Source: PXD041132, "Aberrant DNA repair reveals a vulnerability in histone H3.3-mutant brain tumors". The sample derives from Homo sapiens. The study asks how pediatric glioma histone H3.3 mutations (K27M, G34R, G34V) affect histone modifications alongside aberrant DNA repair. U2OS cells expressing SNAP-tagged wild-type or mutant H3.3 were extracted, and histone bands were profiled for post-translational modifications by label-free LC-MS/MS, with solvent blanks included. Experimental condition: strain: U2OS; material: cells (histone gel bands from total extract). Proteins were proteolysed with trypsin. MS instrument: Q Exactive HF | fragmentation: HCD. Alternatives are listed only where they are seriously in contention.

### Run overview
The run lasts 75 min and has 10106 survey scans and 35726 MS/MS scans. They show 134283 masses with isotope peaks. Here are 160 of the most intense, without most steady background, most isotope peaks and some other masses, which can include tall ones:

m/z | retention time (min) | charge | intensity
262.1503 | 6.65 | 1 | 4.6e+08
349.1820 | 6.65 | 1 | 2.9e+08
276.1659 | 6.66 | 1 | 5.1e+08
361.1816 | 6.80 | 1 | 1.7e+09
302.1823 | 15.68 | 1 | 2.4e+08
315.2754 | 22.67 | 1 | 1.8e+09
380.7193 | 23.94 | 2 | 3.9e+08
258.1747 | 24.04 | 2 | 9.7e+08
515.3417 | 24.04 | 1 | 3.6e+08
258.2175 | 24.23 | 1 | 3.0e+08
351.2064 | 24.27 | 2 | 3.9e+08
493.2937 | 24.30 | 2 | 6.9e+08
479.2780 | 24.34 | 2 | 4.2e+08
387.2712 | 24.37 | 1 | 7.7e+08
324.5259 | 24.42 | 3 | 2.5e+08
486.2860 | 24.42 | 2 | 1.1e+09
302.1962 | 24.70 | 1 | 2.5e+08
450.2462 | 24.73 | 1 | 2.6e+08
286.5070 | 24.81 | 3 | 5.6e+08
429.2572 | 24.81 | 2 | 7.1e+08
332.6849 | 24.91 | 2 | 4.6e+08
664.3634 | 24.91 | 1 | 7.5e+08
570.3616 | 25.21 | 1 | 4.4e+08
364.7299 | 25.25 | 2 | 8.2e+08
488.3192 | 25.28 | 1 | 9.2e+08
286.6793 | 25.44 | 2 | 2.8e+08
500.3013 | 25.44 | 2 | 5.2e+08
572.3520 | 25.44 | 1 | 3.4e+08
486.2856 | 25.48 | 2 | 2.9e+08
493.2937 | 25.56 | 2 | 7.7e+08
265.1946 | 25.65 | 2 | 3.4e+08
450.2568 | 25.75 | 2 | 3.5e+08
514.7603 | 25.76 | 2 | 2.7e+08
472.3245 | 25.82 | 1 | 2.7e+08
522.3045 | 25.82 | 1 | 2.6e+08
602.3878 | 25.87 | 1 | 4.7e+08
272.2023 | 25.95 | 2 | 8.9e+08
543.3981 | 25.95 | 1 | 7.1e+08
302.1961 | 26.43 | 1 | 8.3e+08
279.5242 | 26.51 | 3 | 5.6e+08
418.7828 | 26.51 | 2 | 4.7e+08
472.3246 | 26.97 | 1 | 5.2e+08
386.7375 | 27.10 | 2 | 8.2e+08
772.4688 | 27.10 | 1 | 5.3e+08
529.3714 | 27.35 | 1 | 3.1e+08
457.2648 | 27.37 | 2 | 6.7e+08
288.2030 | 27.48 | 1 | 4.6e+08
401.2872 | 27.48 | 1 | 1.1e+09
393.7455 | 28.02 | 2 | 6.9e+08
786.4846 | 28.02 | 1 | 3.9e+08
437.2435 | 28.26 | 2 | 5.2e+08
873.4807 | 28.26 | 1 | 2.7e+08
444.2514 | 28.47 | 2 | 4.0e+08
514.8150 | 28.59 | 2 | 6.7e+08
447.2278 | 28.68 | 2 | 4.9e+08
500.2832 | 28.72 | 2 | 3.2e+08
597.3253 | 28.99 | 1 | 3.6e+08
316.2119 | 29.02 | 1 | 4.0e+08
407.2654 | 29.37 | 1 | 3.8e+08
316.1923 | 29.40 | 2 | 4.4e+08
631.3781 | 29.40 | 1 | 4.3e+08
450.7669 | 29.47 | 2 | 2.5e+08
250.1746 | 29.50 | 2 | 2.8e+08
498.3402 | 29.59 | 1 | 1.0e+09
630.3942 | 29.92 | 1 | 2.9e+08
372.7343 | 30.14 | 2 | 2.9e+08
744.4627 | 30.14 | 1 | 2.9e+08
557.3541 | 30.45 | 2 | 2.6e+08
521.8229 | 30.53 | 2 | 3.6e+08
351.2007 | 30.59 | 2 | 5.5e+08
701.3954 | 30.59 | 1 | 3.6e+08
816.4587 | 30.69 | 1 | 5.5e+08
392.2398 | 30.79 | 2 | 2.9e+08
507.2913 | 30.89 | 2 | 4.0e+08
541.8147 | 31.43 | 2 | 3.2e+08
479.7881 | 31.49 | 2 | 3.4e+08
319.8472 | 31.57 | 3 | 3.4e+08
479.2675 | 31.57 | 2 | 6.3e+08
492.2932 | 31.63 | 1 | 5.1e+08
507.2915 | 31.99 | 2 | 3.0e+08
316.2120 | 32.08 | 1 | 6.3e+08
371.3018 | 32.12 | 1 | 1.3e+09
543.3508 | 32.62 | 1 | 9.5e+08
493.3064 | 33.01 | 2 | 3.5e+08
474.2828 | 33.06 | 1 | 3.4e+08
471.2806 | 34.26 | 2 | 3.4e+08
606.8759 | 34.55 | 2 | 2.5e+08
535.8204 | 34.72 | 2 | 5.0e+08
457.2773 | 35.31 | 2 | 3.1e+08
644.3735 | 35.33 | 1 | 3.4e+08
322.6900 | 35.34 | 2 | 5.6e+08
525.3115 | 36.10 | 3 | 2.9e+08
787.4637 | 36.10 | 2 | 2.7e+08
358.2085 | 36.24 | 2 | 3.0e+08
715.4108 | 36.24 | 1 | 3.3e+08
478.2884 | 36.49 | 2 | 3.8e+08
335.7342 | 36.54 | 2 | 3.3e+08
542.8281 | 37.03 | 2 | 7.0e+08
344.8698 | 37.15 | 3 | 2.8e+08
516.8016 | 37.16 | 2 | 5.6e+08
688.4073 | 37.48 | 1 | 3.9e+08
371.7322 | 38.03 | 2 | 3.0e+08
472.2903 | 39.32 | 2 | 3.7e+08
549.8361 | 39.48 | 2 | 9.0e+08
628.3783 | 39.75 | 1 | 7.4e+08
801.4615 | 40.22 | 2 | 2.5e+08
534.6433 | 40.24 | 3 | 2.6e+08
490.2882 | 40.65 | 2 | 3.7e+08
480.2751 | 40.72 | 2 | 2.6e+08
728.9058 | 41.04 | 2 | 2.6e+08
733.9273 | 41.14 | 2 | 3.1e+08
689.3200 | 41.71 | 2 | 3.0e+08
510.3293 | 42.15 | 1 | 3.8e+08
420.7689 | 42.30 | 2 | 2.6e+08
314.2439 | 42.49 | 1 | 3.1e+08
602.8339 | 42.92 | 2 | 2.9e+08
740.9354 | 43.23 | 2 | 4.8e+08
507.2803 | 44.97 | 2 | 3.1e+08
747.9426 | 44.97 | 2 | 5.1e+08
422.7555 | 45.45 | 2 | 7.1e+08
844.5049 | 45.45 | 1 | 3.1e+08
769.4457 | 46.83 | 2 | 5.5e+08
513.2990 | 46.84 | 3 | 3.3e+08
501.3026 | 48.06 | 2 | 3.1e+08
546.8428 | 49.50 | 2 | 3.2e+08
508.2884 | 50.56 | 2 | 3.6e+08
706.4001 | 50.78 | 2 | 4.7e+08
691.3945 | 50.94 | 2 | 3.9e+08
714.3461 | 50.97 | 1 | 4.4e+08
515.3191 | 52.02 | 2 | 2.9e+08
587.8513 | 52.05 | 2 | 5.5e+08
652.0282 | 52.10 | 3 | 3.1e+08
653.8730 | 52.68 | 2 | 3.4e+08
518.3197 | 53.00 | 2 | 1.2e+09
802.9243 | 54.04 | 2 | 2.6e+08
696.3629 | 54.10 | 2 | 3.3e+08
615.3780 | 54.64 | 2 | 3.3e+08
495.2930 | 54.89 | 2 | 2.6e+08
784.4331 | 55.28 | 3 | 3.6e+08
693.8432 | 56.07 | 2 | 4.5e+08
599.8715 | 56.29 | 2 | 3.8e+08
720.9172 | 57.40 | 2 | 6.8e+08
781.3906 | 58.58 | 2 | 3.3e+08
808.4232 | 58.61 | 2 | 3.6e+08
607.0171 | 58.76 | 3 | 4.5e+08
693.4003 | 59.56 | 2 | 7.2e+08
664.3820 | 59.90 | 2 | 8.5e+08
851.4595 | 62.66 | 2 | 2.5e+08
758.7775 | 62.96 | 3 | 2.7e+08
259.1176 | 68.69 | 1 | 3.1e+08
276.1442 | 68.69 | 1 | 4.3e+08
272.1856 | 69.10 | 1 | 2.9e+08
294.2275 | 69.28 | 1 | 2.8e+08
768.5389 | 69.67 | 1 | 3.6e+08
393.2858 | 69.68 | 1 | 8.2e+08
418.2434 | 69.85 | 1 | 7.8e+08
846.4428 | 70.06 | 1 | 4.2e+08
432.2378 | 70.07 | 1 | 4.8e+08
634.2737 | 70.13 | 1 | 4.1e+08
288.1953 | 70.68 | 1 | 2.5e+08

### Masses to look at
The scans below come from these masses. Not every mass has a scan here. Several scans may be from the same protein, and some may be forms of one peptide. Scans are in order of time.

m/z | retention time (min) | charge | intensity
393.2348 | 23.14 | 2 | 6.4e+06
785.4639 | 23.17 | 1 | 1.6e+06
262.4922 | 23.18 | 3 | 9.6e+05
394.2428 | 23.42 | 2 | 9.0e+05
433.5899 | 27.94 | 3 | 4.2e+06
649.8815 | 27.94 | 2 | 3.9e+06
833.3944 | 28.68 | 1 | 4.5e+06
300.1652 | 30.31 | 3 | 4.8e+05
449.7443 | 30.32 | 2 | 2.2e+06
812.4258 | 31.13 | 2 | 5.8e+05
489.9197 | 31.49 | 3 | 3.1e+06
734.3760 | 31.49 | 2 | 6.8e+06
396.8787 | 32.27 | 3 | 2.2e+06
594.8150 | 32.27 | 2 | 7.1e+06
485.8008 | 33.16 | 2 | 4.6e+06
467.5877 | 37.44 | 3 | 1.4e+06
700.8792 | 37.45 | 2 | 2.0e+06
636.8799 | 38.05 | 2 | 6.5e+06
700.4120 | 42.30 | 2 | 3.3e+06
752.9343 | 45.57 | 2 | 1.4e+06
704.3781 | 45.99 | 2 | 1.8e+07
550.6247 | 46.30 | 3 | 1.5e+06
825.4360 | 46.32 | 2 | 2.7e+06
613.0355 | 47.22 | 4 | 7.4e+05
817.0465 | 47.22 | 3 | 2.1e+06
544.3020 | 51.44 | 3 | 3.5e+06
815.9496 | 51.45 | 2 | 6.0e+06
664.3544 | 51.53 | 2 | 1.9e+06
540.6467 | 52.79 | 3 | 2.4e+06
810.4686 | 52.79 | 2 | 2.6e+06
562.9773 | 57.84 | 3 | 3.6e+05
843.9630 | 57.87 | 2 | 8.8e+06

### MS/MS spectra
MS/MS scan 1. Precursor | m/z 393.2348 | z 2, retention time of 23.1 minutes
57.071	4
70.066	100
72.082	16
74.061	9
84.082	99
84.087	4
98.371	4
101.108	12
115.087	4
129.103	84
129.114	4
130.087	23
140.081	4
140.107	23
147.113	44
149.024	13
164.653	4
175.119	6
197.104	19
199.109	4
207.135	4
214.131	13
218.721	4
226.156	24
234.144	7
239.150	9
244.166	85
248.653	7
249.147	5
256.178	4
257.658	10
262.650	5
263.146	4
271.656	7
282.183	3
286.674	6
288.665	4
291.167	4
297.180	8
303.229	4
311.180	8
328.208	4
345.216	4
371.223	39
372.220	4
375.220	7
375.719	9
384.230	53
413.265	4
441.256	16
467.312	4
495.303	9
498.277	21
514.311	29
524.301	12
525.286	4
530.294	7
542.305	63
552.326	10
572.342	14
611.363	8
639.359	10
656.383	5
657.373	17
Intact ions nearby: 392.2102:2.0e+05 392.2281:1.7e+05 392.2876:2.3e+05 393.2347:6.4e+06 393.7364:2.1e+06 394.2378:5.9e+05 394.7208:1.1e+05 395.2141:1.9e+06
Peptide call: GRPK[+56.0262]GSK [0.85]
Protein: High mobility group protein HMG-I/HMG-Y (HMGA1, P17096) (or a close relative)
Peak annotations:
immonium P	70.066
immonium K-NH3	84.082
immonium K	101.108
y1-H2O	129.103
immonium R	129.114
y1-NH3	130.087
y1	147.113
b2-NH3	197.104
b2	214.131
y2	234.144
b4-H2O++	239.150
y5++	286.674
y3	291.167
b3	311.180
precursor-H2O++	384.230
a4	467.312
b4	495.303
b5	552.326
y5	572.342
a6	611.363
b6	639.359

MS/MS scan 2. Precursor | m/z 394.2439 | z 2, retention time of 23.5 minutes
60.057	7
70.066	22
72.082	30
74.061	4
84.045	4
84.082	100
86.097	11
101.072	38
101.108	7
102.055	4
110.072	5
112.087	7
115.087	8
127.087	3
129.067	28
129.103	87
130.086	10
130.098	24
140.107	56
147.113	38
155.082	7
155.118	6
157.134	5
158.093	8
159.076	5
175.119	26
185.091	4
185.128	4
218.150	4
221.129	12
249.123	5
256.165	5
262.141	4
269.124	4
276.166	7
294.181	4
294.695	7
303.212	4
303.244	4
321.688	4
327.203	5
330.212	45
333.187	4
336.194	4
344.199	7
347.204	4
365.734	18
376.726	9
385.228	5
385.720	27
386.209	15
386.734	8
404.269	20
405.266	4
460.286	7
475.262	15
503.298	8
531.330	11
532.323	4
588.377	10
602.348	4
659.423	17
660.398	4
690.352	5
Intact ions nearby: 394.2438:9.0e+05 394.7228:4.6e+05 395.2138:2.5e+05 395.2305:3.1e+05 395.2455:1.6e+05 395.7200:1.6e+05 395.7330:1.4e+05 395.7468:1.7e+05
Peptide call: GAAK[+56.0262]TRK [0.85]
Protein: High mobility group protein HMG-I/HMG-Y (HMGA1, P17096) (or a close relative)
Peak annotations:
immonium T	74.061
immonium K-NH3	84.082
a2	101.072
immonium K	101.108
immonium R-NH3	112.087
b2	129.067
y1-H2O	129.103
y1-NH3	130.086
y1	147.113
y4++	294.695
y2	303.212
int(AAK[+56.0262])	327.203
y5++	330.212
y6++	365.734
y3	404.269
y4	588.377
y5	659.423

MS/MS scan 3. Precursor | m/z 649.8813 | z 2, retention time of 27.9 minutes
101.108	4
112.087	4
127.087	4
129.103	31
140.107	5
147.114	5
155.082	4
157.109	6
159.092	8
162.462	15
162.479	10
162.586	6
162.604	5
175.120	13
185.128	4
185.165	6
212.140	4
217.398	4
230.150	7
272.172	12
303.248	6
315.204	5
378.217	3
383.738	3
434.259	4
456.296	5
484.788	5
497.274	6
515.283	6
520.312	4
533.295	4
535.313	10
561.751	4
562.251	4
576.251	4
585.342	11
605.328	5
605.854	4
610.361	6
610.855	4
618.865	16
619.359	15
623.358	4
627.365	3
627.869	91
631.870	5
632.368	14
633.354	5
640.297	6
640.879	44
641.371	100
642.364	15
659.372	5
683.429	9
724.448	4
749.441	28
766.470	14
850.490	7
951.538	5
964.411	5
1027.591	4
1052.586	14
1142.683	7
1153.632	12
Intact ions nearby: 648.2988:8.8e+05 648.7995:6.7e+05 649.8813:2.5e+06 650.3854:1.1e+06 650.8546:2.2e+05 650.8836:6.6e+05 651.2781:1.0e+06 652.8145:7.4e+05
Peptide call: KTTTTPGRK[+56.0262]PR [0.90]
Protein: High mobility group protein HMG-I/HMG-Y (HMGA1, P17096)
Peak annotations:
a1	101.108
immonium R-NH3	112.087
int(PG-CO)	127.087
int(PG)	155.082
y1-H2O	157.109
y1	175.120
b2-H2O	212.140
b2	230.150
y2	272.172
y6++	383.738
y7++	434.259
y3	456.296
y8++	484.788
b5-H2O	515.283
b5	533.295
y9++	535.313
precursor-H2O++	640.879
precursor-NH3++	641.371
y6-NH3	749.441
y6	766.470
y7-NH3	850.490
y8-NH3	951.538
b9	1027.591
y9-NH3	1052.586
y10-NH3	1153.632

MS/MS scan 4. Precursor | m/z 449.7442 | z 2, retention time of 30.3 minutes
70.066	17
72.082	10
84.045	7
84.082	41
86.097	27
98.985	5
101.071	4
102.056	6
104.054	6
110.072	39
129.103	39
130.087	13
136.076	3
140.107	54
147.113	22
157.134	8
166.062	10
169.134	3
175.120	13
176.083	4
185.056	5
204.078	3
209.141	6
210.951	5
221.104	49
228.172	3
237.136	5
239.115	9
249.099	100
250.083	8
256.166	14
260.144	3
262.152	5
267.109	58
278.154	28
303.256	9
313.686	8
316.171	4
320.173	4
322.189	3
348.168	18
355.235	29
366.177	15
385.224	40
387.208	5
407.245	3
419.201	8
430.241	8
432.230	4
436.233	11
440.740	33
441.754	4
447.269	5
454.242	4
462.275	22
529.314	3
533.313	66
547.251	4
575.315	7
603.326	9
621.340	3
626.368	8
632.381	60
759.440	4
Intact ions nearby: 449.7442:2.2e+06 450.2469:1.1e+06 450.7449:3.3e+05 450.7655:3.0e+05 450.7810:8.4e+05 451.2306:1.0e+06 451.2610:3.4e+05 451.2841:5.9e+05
Peptide call: EHVAK[+56.0262]MK [0.90]
Protein: Septin-7 (SEPTIN7, Q16181)
Peak annotations:
immonium V	72.082
immonium E-H2O	84.045
immonium K-NH3	84.082
a1	102.056
immonium M	104.054
immonium H	110.072
y1-H2O	129.103
y1-NH3	130.087
y1	147.113
int(HV-CO)	209.141
int(AK[+56.0262]-CO)	228.172
int(HV)	237.136
a2	239.115
b2-H2O	249.099
int(AK[+56.0262])	256.166
y2-H2O	260.144
b2	267.109
y2	278.154
int(K[+56.0262]M)	316.171
b3-H2O	348.168
int(VAK[+56.0262])	355.235
b3	366.177
y6++	385.224
int(AK[+56.0262]M)	387.208
b4-H2O	419.201
precursor-H2O++	440.740
y3	462.275
y4	533.313
b5-H2O	603.326
b5	621.340
y5	632.381

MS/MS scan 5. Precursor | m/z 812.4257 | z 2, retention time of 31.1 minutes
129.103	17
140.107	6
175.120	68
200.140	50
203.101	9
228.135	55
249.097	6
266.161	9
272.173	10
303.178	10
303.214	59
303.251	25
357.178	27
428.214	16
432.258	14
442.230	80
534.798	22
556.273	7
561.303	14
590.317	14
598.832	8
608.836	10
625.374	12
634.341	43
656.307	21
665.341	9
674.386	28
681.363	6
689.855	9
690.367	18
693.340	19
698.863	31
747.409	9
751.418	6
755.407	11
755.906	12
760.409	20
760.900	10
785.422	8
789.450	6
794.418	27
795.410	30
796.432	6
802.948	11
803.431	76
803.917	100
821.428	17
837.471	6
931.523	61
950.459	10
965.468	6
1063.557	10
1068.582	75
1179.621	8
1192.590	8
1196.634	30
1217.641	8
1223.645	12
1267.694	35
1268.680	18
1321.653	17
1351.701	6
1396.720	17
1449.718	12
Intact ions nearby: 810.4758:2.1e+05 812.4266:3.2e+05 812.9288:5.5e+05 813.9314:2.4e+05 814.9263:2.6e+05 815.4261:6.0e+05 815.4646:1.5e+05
Peptide call: NLEAQHKELEEKR [0.99]
Protein: Septin-7 (SEPTIN7, Q16181)
Peak annotations:
y1	175.120
a2	200.140
b2	228.135
int(HK)	266.161
y2	303.214
b3	357.178
b4	428.214
y3	432.258
int(LEAQ)	442.230
y8++	534.798
b5	556.273
y4	561.303
y9-NH3++	590.317
y9++	598.832
y10++	634.341
a6	665.341
y5	674.386
y11-H2O++	689.855
b6	693.340
y11++	698.863
y12++	755.407
y12++ iso1	755.906
y6-H2O	785.422
y6	803.431
precursor-NH3++	803.917
b7	821.428
y7	931.523
b8	950.459
b9	1063.557
y8	1068.582
y9-NH3	1179.621
b10	1192.590
y9	1196.634
y10	1267.694
b11	1321.653
y11	1396.720
b12	1449.718

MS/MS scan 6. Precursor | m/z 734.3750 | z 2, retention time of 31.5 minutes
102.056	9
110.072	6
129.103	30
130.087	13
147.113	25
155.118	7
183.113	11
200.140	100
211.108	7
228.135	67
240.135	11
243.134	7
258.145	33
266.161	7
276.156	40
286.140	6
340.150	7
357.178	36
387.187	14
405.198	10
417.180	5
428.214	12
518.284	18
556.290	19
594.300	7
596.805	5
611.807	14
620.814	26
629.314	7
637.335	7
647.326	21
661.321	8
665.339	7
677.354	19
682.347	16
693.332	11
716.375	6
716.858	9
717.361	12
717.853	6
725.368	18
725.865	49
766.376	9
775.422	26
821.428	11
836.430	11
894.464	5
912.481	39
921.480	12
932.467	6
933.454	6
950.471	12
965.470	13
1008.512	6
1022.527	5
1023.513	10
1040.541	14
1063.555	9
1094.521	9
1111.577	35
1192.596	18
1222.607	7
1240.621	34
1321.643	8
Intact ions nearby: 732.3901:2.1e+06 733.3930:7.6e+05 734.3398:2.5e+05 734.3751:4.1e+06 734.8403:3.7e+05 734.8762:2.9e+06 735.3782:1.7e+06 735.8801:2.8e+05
Against scan 5, this peptide measures about 156.10 Da lighter. Recurring here: that scan's b3, b4, b6, b7, b8, b9, b10 and b11. Shifted by that mass: scan 5's y2 to 147.113 (y1 here), y3 to 276.156 (y2 here), y4 to 405.198 (y3 here), y5 to 518.284 (y4 here), y6 to 647.326 (y5 here).
Peptide call: NLEAQHKELEEK [0.99]
Protein: Septin-7 (SEPTIN7, Q16181)
Peak annotations:
immonium E	102.056
immonium H	110.072
y1-H2O	129.103
y1-NH3	130.087
y1	147.113
a2	200.140
b2-NH3	211.108
b2	228.135
int(LE)	243.134
y2-H2O	258.145
int(HK)	266.161
y2	276.156
b3-NH3	340.150
b3	357.178
y3-H2O	387.187
y3	405.198
b4	428.214
y4	518.284
y9++	556.290
b10++	596.805
y10-H2O++	611.807
y10++	620.814
y5-H2O	629.314
y5	647.326
b11++	661.321
a6	665.339
y11++	677.354
b6	693.332
precursor-H2O++	725.368
precursor-NH3++	725.865
y6	775.422
b7	821.428
y7-H2O	894.464
y7	912.481
b8-H2O	932.467
b8	950.471
y8-H2O	1022.527
y8-NH3	1023.513
y8	1040.541
b9	1063.555
y9	1111.577
b10	1192.596
y10-H2O	1222.607
y10	1240.621
b11	1321.643

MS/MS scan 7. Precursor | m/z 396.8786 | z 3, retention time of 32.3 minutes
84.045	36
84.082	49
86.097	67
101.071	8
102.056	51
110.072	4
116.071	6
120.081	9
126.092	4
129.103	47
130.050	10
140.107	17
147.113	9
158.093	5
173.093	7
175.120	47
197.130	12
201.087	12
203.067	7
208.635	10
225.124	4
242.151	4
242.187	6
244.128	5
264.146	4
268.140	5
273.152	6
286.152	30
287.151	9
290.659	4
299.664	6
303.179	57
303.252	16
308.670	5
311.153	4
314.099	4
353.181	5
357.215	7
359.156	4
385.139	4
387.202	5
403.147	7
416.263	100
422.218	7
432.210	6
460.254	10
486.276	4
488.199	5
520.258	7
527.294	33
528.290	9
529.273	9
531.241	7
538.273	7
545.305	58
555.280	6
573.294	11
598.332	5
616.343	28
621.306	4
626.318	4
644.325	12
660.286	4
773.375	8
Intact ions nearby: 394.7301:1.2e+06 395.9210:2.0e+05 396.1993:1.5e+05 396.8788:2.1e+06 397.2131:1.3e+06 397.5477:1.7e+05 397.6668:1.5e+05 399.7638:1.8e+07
Peptide call: LKDSEAELQR [0.99]
Protein: Septin-7 (SEPTIN7, Q16181)
Peak annotations:
immonium E-H2O	84.045
immonium K-NH3	84.082
immonium L/I	86.097
immonium Q	101.071
immonium E	102.056
y1-NH3	158.093
int(EA-CO)	173.093
y1	175.120
int(EA)	201.087
int(DS)	203.067
y3++	208.635
int(LQ)	242.151
b2	242.187
int(KD)	244.128
y2-NH3	286.152
b5++	287.151
y2	303.179
b3	357.215
int(DSEA)	403.147
y3	416.263
y4-H2O	527.294
y9-H2O++	529.273
y9++	538.273
y4	545.305
b5-H2O	555.280
b5	573.294
y5-H2O	598.332
y5	616.343
b6-H2O	626.318
b6	644.325
b7	773.375

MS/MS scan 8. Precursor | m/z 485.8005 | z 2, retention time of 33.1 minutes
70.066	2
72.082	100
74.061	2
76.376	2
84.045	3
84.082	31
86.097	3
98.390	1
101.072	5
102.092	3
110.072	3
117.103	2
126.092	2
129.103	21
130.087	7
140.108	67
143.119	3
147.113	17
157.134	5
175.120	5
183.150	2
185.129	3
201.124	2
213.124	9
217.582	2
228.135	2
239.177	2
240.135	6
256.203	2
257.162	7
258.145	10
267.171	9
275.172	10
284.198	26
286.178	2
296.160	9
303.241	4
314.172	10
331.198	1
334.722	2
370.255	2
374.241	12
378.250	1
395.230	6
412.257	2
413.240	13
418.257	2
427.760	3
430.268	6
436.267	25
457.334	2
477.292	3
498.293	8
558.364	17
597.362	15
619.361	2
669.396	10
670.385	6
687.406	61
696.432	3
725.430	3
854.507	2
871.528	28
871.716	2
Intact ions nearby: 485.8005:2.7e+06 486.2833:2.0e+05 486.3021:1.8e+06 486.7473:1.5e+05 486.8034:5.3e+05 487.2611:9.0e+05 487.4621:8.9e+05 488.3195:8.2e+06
Peptide call: VK[+56.0262]EK[+56.0262]VQK [0.90]
Protein: Septin-7 (SEPTIN7, Q16181)
Peak annotations:
immonium V	72.082
immonium E-H2O	84.045
immonium K-NH3	84.082
immonium Q	101.072
y1-H2O	129.103
y1-NH3	130.087
y1	147.113
int(VQ)	228.135
a2	256.203
y2-H2O	257.162
y2-NH3	258.145
b2-NH3	267.171
y2	275.172
b2	284.198
int(K[+56.0262]E-CO)	286.178
int(K[+56.0262]E-H2O)	296.160
int(K[+56.0262]E)	314.172
y3	374.241
b3-H2O	395.230
int(K[+56.0262]VQ)	412.257
b3	413.240
y6++	436.267
precursor-NH3++	477.292
int(K[+56.0262]EK[+56.0262])	498.293
y4	558.364
b4	597.362
y5-H2O	669.396
y5-NH3	670.385
y5	687.406
b5	696.432
y6-NH3	854.507
y6	871.528

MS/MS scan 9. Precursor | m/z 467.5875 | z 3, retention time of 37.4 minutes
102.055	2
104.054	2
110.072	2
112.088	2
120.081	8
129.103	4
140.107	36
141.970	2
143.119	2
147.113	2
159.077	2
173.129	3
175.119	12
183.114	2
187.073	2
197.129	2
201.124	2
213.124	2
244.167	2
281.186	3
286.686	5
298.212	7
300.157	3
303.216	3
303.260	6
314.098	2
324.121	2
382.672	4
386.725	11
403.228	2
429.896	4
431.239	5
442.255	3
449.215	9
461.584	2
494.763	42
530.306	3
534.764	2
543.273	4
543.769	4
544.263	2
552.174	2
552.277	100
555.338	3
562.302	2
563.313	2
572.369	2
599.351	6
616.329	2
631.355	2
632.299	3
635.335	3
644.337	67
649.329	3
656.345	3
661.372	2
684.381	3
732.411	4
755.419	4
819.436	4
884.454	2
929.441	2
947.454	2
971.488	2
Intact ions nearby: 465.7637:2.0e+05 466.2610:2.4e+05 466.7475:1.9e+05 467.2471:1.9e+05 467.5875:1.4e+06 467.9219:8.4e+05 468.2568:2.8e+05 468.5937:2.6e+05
Peptide call: LK[+56.0262]DSEAELQRR [0.90]
Protein: Septin-7 (SEPTIN7, Q16181)
Peak annotations:
immonium E	102.055
immonium R-NH3	112.088
y1	175.119
b2-NH3	281.186
y4++	286.686
b2	298.212
int(K[+56.0262]D)	300.157
y6++	386.725
y10+++	429.896
y3-NH3	442.255
precursor-H2O+++	461.584
y8++	494.763
y9-H2O++	543.273
y9-NH3++	543.769
y9++	552.277
y4-NH3	555.338
y4	572.369
y10-H2O++	635.335
y10++	644.337
y5-NH3	684.381
y6-NH3	755.419
y7-NH3	884.454
y8-NH3	971.488

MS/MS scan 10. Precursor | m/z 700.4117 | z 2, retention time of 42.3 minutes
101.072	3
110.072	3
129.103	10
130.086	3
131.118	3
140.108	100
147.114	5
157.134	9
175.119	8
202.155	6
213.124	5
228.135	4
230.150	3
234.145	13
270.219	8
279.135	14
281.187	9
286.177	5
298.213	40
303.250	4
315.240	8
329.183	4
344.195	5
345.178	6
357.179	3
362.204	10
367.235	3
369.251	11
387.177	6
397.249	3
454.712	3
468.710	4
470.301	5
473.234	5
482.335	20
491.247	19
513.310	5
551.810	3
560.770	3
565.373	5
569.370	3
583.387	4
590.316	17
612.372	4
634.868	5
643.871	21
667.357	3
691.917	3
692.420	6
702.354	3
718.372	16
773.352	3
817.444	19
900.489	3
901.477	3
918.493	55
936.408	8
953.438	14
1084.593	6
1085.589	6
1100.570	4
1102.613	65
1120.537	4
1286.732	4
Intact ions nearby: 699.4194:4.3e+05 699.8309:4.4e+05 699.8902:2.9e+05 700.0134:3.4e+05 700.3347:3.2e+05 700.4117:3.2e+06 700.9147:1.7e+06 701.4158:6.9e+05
Peptide call: IK[+56.0262]K[+56.0262]TVQVEQSK [0.90]
Protein: Septin-7 (SEPTIN7, Q16181)
Peak annotations:
immonium Q	101.072
y1-H2O	129.103
y1-NH3	130.086
y1	147.114
int(VQ)	228.135
y2	234.145
a2	270.219
b2-NH3	281.187
int(K[+56.0262]T)	286.177
b2	298.213
int(TVQ)	329.183
y3-H2O	344.195
y3-NH3	345.178
int(QVE)	357.179
y3	362.204
int(K[+56.0262]K[+56.0262])	369.251
b6-NH3++	397.249
int(K[+56.0262]K[+56.0262]T)	470.301
y4-H2O	473.234
b3	482.335
y4	491.247
y9++	551.810
b4-H2O	565.373
int(K[+56.0262]K[+56.0262]TV)	569.370
b4	583.387
y5	590.316
y10-H2O++	634.868
y10++	643.871
y6	718.372
y7	817.444
y8-H2O	900.489
y8	918.493
y9-H2O	1084.593
y9-NH3	1085.589
y9	1102.613
y10	1286.732

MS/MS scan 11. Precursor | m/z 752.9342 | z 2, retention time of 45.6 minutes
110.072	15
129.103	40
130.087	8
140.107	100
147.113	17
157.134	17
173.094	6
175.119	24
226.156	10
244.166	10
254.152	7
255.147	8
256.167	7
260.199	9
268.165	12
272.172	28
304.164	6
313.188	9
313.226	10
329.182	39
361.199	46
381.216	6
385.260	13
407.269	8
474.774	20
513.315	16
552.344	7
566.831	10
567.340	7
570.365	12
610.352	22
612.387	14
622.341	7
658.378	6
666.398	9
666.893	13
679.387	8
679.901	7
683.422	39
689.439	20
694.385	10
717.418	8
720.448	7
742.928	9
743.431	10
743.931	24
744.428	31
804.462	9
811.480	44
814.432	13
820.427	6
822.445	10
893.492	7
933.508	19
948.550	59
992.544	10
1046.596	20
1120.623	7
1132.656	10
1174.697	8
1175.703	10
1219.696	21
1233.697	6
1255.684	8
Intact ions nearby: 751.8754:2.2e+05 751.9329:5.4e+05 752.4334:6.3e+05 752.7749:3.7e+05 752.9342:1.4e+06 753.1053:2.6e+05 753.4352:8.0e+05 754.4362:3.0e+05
Peptide call: ATLSK[+56.0262]HQAVQLPR [0.90]
Protein: Polypyrimidine tract-binding protein 3 (PTBP3, O95758)
Peak annotations:
immonium H	110.072
b2	173.094
y1	175.119
y2-NH3	255.147
b3-H2O	268.165
y2	272.172
y3	385.260
y8++	474.774
y4	513.315
y9++	566.831
y10++	610.352
y5	612.387
y11-NH3++	658.378
y6-NH3	666.398
y11++	666.893
y6	683.422
b6	694.385
y12++	717.418
precursor-H2O++	743.931
precursor-NH3++	744.428
y7	811.480
b7	822.445
b8	893.492
y8	948.550
b9	992.544
b10	1120.623
y9	1132.656
y10	1219.696
b11	1233.697

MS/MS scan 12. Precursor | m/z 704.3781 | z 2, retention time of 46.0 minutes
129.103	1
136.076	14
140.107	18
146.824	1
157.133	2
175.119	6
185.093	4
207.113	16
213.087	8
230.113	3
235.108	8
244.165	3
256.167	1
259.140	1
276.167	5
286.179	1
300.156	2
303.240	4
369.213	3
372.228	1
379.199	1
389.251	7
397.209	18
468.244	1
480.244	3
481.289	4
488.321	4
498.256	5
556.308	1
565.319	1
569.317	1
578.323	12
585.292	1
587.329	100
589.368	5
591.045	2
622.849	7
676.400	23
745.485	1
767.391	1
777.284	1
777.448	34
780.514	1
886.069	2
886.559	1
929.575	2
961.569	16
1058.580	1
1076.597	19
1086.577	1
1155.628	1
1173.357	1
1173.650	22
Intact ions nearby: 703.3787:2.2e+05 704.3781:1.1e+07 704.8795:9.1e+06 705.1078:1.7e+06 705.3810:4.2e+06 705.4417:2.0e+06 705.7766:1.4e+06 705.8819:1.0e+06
Peptide call: YAPDK[+56.0262]TSTVLTR [0.90]
Protein: PDZ and LIM domain protein 7 (PDLIM7, Q9NR12)
Peak annotations:
immonium Y	136.076
y1	175.119
int(PD-CO)	185.093
a2	207.113
int(PD)	213.087
b2	235.108
y2-NH3	259.140
y2	276.167
int(K[+56.0262]T)	286.179
int(DK[+56.0262])	300.156
y3-NH3	372.228
y3	389.251
int(PDK[+56.0262])	397.209
int(APDK[+56.0262])	468.244
y8++	481.289
y4	488.321
int(PDK[+56.0262]T)	498.256
y10-H2O++	578.323
int(PDK[+56.0262]TS)	585.292
y10++	587.329
y5	589.368
y11++	622.849
y6	676.400
y7	777.448
y8	961.569
y9-H2O	1058.580
y9	1076.597
y10	1173.650

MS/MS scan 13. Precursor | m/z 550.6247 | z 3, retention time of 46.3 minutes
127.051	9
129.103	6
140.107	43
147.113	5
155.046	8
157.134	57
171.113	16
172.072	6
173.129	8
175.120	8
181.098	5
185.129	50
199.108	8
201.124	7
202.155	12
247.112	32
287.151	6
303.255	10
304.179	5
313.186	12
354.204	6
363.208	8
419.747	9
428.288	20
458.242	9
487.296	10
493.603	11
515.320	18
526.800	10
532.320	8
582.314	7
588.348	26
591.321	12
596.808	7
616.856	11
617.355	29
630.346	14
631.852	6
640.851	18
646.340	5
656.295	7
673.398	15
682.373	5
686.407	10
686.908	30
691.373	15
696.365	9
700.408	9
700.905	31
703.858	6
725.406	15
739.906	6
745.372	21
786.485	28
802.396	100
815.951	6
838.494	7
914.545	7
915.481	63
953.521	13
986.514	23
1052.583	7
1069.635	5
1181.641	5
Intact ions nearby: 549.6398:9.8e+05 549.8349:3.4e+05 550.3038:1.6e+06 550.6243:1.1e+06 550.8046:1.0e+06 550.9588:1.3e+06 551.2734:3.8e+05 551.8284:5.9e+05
Peptide call: GNPTVEVDLHTAK[+56.0262]GR [0.80]
Protein: Beta-enolase (ENO3, P13929), if the peptide is right
Peak annotations:
b2-NH3	155.046
b2	172.072
y1	175.120
int(AK[+56.0262]G)	313.186
y6-H2O++	354.204
y6++	363.208
y7++	419.747
y4	487.296
y13+++	493.603
y9++	526.800
y10-H2O++	582.314
y5	588.348
y10++	591.321
y11-H2O++	631.852
y11++	640.851
y12-H2O++	682.373
y12++	691.373
y6	725.406
y13++	739.906
y7	838.494
y8	953.521
y9	1052.583
y10	1181.641

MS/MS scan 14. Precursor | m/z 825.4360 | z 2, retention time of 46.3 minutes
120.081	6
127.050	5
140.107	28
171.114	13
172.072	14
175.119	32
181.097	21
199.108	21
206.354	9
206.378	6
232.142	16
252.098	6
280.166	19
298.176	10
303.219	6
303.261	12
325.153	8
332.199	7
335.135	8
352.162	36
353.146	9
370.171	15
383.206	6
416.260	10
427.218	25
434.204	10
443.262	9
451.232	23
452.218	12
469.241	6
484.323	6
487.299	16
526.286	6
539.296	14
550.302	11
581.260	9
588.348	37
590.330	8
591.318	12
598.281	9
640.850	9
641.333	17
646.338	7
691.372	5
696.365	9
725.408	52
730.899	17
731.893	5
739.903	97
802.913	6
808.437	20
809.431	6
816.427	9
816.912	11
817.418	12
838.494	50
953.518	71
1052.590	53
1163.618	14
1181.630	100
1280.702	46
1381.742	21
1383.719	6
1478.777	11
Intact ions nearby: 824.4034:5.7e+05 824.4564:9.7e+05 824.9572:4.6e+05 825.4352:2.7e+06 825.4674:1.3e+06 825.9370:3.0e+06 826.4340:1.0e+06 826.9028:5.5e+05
Peptide call: GNPTVEVDLHTAK[+56.0262]GR [0.90]
Protein: Beta-enolase (ENO3, P13929)
Peak annotations:
int(PT-CO)	171.114
b2	172.072
y1	175.119
int(PT-H2O)	181.097
int(PT)	199.108
y2	232.142
b3-NH3	252.098
int(PTV-H2O)	280.166
int(PTV)	298.176
b4-H2O	352.162
b4-NH3	353.146
b4	370.171
y3	416.260
int(PTVE)	427.218
b5-H2O	451.232
b5-NH3	452.218
b5	469.241
y4	487.299
int(PTVEV)	526.286
b6-NH3	581.260
y5	588.348
y10++	591.318
b6	598.281
y11++	640.850
y12++	691.372
y6	725.408
y13-H2O++	730.899
y13++	739.903
precursor-H2O++	816.427
precursor-NH3++	816.912
precursor-NH3++ iso1	817.418
y7	838.494
y8	953.518
y9	1052.590
y10-H2O	1163.618
y10	1181.630
y11	1280.702
y12	1381.742
y13	1478.777

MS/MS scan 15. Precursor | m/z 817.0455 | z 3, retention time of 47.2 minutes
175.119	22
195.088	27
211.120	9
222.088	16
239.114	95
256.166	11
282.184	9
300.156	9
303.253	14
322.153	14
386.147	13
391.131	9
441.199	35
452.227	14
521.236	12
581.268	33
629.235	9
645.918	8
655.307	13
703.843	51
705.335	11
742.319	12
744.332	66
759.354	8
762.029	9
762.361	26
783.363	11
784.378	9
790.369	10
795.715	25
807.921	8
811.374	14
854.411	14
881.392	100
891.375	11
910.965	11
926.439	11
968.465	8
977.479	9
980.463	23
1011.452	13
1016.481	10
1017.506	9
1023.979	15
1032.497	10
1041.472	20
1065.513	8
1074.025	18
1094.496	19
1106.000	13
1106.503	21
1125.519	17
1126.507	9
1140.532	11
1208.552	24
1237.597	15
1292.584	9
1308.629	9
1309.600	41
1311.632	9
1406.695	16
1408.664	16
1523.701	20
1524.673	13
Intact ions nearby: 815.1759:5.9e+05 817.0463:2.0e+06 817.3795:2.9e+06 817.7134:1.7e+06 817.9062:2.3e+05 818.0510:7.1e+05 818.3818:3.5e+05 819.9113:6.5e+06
Peptide call: THM[+15.9949]QDLK[+56.0262]DVTNNVHYENYR [0.90]
Protein: Septin-7 (SEPTIN7, Q16181)
Peak annotations:
y1	175.119
a2	211.120
b2	239.114
int(K[+56.0262]D)	300.156
b3-CH4SO	322.153
b3	386.147
int(M[+15.9949]QD)	391.131
y6++	441.199
y3	452.227
b8++	521.236
y4	581.268
b5	629.235
y10++	655.307
b6	742.319
y5	744.332
y12++	762.361
y18+++	783.363
precursor-CH4SO+++	795.715
precursor-NH3+++	811.374
y13++	854.411
y6	881.392
y14++	910.965
b7	926.439
y15++	968.465
y7	980.463
y16-NH3++	1023.979
y16++	1032.497
b8	1041.472
y8	1094.496
y17++	1106.000
y17++ iso1	1106.503
b9	1140.532
y9	1208.552
y10-NH3	1292.584
y10	1309.600
y11	1408.664
y12	1523.701

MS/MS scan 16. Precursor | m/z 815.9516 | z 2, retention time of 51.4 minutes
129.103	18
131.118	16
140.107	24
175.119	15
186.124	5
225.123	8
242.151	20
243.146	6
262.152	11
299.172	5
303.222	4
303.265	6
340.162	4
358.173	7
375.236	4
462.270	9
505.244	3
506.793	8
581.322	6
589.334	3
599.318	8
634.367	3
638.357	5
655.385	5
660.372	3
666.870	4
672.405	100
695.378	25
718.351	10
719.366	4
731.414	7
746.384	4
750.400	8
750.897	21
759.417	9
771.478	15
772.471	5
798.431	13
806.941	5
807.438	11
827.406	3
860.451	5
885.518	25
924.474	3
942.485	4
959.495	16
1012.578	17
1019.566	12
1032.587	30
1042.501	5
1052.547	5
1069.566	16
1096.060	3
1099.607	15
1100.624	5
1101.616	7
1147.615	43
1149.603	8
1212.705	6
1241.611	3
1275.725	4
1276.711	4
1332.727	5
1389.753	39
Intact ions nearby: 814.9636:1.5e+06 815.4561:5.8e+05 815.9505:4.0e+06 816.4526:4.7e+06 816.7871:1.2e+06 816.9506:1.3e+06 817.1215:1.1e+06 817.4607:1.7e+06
Peptide call: LQGGKDFNVPLSISR [0.99]
Protein: PDZ and LIM domain protein 7 (PDLIM7, Q9NR12)
Peak annotations:
y1	175.119
int(GK)	186.124
b2-NH3	225.123
b2	242.151
int(GGK)	243.146
y2	262.152
b3	299.172
int(GGKD)	358.173
y3	375.236
y4	462.270
int(KDFN)	505.244
b6	599.318
y11++	638.357
y6-NH3	655.385
y12++	666.870
y6	672.405
y13++	695.378
b7	746.384
y14-H2O++	750.400
y14-NH3++	750.897
y14++	759.417
y7	771.478
precursor-H2O++	806.941
precursor-NH3++	807.438
y8	885.518
b9	959.495
y9	1032.587
y10	1147.615
y11	1275.725
y12	1332.727
y13	1389.753

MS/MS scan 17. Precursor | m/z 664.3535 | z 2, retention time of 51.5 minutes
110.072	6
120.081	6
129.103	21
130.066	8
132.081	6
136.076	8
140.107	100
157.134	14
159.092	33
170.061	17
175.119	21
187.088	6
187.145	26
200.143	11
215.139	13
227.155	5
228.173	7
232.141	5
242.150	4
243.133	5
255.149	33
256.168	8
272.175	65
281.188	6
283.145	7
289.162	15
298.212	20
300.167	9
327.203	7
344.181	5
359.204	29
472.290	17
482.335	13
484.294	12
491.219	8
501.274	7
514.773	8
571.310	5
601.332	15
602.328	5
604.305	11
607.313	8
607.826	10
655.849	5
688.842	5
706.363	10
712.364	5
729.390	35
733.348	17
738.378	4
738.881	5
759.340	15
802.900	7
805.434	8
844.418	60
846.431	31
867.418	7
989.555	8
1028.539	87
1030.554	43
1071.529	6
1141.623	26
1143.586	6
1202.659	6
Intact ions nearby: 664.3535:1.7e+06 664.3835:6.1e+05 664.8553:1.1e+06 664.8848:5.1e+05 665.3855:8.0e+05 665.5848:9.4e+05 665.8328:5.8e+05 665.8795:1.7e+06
Peptide call: WLK[+56.0262]DQELSPR [0.90]
Protein: NADH dehydrogenase [ubiquinone] 1 beta subcomplex subunit 6 (NDUFB6, O95139)
Peak annotations:
immonium W	159.092
y1	175.119
int(EL-CO)	215.139
int(EL)	243.133
y2-NH3	255.149
y2	272.175
int(LK[+56.0262])	298.212
y3	359.204
y4	472.290
b3	484.294
y8++	514.773
y9++	571.310
y5	601.332
y6-NH3	712.364
y6	729.390
y7	844.418
y8	1028.539
y9	1141.623

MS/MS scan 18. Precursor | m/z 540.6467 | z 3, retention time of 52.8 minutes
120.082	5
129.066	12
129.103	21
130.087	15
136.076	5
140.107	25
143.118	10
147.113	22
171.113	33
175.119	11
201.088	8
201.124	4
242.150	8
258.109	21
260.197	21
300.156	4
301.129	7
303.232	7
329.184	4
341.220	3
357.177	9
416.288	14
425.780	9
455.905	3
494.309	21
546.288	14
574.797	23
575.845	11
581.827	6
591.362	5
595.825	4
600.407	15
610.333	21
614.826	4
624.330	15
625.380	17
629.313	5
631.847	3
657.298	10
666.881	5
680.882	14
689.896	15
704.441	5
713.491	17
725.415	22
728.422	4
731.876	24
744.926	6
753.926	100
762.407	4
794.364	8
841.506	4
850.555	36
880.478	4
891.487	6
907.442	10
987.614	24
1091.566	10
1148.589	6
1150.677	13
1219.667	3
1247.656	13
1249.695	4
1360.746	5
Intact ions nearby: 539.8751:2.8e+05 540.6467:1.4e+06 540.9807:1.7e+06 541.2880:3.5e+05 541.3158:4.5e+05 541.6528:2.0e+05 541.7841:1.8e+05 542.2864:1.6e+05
Peptide call: IGAEVYHHLK[+56.0262]GVIK [0.90]
Protein: Beta-enolase (ENO3, P13929)
Peak annotations:
int(GA)	129.066
y1-H2O	129.103
y1-NH3	130.087
immonium Y	136.076
a2	143.118
y1	147.113
b2	171.113
int(AE)	201.088
b3	242.150
int(GAE)	258.109
y2	260.197
int(AEV)	300.156
int(YH)	301.129
int(K[+56.0262]GV)	341.220
int(GAEV)	357.177
y4	416.288
y7++	425.780
y8++	494.309
y9++	575.845
y5	600.407
y10++	625.380
b12++	680.882
y11++	689.896
y6	713.491
y12++	725.415
y13-H2O++	744.926
y13++	753.926
y7	850.555
b8	907.442
y8	987.614
y9	1150.677
b12	1360.746

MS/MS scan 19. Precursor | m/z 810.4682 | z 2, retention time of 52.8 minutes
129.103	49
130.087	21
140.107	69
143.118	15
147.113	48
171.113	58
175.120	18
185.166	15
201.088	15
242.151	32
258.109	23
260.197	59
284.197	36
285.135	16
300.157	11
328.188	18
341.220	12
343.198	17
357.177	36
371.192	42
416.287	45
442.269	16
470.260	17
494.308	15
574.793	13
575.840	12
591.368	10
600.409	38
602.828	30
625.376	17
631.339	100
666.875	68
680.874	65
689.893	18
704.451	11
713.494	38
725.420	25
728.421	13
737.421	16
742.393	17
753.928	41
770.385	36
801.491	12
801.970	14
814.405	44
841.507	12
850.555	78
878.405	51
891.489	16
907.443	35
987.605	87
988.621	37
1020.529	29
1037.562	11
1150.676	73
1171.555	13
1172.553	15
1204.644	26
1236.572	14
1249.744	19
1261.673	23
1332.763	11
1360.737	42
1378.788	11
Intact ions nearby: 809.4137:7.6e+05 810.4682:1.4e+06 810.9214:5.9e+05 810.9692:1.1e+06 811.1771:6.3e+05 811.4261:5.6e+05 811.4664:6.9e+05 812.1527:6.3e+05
The same neutral mass as scan 18, in a different charge state and at about the same time. The peaks in common include that scan's y8, y8++, y9, y9++, y10++, y11++, y12++ and y13++.
Peptide call: IGAEVYHHLK[+56.0262]GVIK [0.90]
Protein: Beta-enolase (ENO3, P13929)
Peak annotations:
y1-H2O	129.103
y1-NH3	130.087
a2	143.118
y1	147.113
b2	171.113
int(AE)	201.088
b3	242.151
int(GAE)	258.109
y2	260.197
int(AEV)	300.157
int(K[+56.0262]GV)	341.220
a4	343.198
int(GAEV)	357.177
b4	371.192
y4	416.287
a5	442.269
b5	470.260
y8++	494.308
y9++	575.840
y5	600.409
b10++	602.828
y10++	625.376
b11++	631.339
b12++	680.874
y11++	689.893
y6	713.494
y12++	725.420
b13++	737.421
a7	742.393
y13++	753.928
b7	770.385
y7	850.555
b8	907.443
y8	987.605
b9	1020.529
y9	1150.676
b10	1204.644
y10	1249.744
b11	1261.673
b12	1360.737
y11	1378.788

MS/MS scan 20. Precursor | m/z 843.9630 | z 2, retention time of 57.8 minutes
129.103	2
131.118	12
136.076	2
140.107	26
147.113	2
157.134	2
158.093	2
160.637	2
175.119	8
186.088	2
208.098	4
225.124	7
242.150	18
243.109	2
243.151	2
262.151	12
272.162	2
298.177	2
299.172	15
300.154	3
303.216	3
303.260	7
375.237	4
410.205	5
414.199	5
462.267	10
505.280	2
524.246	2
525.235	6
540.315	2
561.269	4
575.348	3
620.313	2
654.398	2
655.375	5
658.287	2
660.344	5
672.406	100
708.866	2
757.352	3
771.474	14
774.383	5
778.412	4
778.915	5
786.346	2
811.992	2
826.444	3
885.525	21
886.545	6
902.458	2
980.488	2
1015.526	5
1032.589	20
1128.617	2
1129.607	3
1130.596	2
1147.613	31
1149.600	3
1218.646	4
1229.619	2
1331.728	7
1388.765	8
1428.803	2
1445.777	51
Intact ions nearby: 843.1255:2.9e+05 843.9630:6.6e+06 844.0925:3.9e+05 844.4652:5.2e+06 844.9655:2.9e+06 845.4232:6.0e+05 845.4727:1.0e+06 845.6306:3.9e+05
Relative to scan 16, this peptide measures about 56.02 Da heavier. Shared peaks include that scan's y2, y3, y4, y6, y7, y8, y9 and y10. Shifted by that mass: scan 16's b9 to 1015.526, y11 to 1331.728, y12 to 1388.765, y13 to 1445.777.
Peptide call: LQGGK[+56.0262]DFNVPLSISR [0.90]
Protein: PDZ and LIM domain protein 7 (PDLIM7, Q9NR12)
Peak annotations:
y1-NH3	158.093
y1	175.119
int(QG)	186.088
b2-NH3	225.124
b2	242.150
int(QGG)	243.109
y2	262.151
int(K[+56.0262]D-CO)	272.162
int(PLS)	298.177
b3	299.172
int(K[+56.0262]D)	300.154
y3	375.237
int(GGK[+56.0262]D)	414.199
y4	462.267
b5	540.315
int(K[+56.0262]DFN)	561.269
y5	575.348
y6-H2O	654.398
y6-NH3	655.375
y6	672.406
y7	771.474
y14-H2O++	778.412
y14-NH3++	778.915
y8	885.525
b9	1015.526
y9	1032.589
y10-H2O	1129.607
y10-NH3	1130.596
y10	1147.613
y11	1331.728
y12	1388.765
y13	1445.777

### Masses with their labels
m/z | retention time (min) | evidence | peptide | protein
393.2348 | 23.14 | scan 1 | GRPK[+56.0262]GSK | HMGA1 (or a close relative)
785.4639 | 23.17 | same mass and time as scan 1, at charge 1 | GRPK[+56.0262]GSK | HMGA1 (or a close relative)
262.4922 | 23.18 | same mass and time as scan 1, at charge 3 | GRPK[+56.0262]GSK | HMGA1 (or a close relative)
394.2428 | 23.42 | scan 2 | GAAK[+56.0262]TRK | HMGA1 (or a close relative)
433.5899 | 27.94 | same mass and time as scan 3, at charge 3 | KTTTTPGRK[+56.0262]PR | HMGA1
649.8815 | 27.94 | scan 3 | KTTTTPGRK[+56.0262]PR | HMGA1
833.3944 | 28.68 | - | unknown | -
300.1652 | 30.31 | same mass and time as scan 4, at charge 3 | EHVAK[+56.0262]MK | SEPTIN7
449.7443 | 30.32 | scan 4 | EHVAK[+56.0262]MK | SEPTIN7
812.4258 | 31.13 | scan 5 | NLEAQHKELEEKR | SEPTIN7
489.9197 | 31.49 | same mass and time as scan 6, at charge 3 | NLEAQHKELEEK | SEPTIN7
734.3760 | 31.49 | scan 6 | NLEAQHKELEEK | SEPTIN7
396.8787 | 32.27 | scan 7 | LKDSEAELQR | SEPTIN7
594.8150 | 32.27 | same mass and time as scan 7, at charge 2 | LKDSEAELQR | SEPTIN7
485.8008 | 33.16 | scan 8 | VK[+56.0262]EK[+56.0262]VQK | SEPTIN7
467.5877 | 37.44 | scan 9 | LK[+56.0262]DSEAELQRR | SEPTIN7
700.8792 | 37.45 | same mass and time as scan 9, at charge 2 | LK[+56.0262]DSEAELQRR | SEPTIN7
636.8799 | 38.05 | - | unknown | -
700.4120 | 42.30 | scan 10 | IK[+56.0262]K[+56.0262]TVQVEQSK | SEPTIN7
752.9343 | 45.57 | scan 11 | ATLSK[+56.0262]HQAVQLPR | PTBP3
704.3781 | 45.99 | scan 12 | YAPDK[+56.0262]TSTVLTR | PDLIM7
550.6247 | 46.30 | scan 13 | GNPTVEVDLHTAK[+56.0262]GR (uncertain) | ENO3, if the peptide is right
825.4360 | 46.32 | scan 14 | GNPTVEVDLHTAK[+56.0262]GR | ENO3
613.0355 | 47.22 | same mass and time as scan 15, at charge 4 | THM[+15.9949]QDLK[+56.0262]DVTNNVHYENYR | SEPTIN7
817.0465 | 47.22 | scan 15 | THM[+15.9949]QDLK[+56.0262]DVTNNVHYENYR | SEPTIN7
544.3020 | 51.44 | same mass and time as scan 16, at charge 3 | LQGGKDFNVPLSISR | PDLIM7
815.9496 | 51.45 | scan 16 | LQGGKDFNVPLSISR | PDLIM7
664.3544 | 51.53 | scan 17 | WLK[+56.0262]DQELSPR | NDUFB6
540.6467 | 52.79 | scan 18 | IGAEVYHHLK[+56.0262]GVIK | ENO3
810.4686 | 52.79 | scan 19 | IGAEVYHHLK[+56.0262]GVIK | ENO3
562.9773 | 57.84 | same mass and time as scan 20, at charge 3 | LQGGK[+56.0262]DFNVPLSISR | PDLIM7
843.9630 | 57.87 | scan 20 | LQGGK[+56.0262]DFNVPLSISR | PDLIM7

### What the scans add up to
- Scans 1, 2 and 3: 3 peptides of High mobility group protein HMG-I/HMG-Y (HMGA1, P17096). These scans cover residues 59-65 and 68-84 of its 107 residues. 2 of the peptides could also come from a close relative.
- Scans 4, 5, 6, 7, 8, 9, 10 and 15: 8 peptides of Septin-7 (SEPTIN7, Q16181). These scans cover residues 87-97, 292-310, 345-351, 365-382 and 389-401 of its 437 residues.
- Scans 12, 16 and 20: 2 peptides of PDZ and LIM domain protein 7 (PDLIM7, Q9NR12). These scans cover residues 18-32 and 234-245 of its 457 residues.
- Scans 14, 18 and 19: 2 peptides of Beta-enolase (ENO3, P13929). These scans cover residues 16-30 and 184-197 of its 434 residues. Scan 13 may belong here too.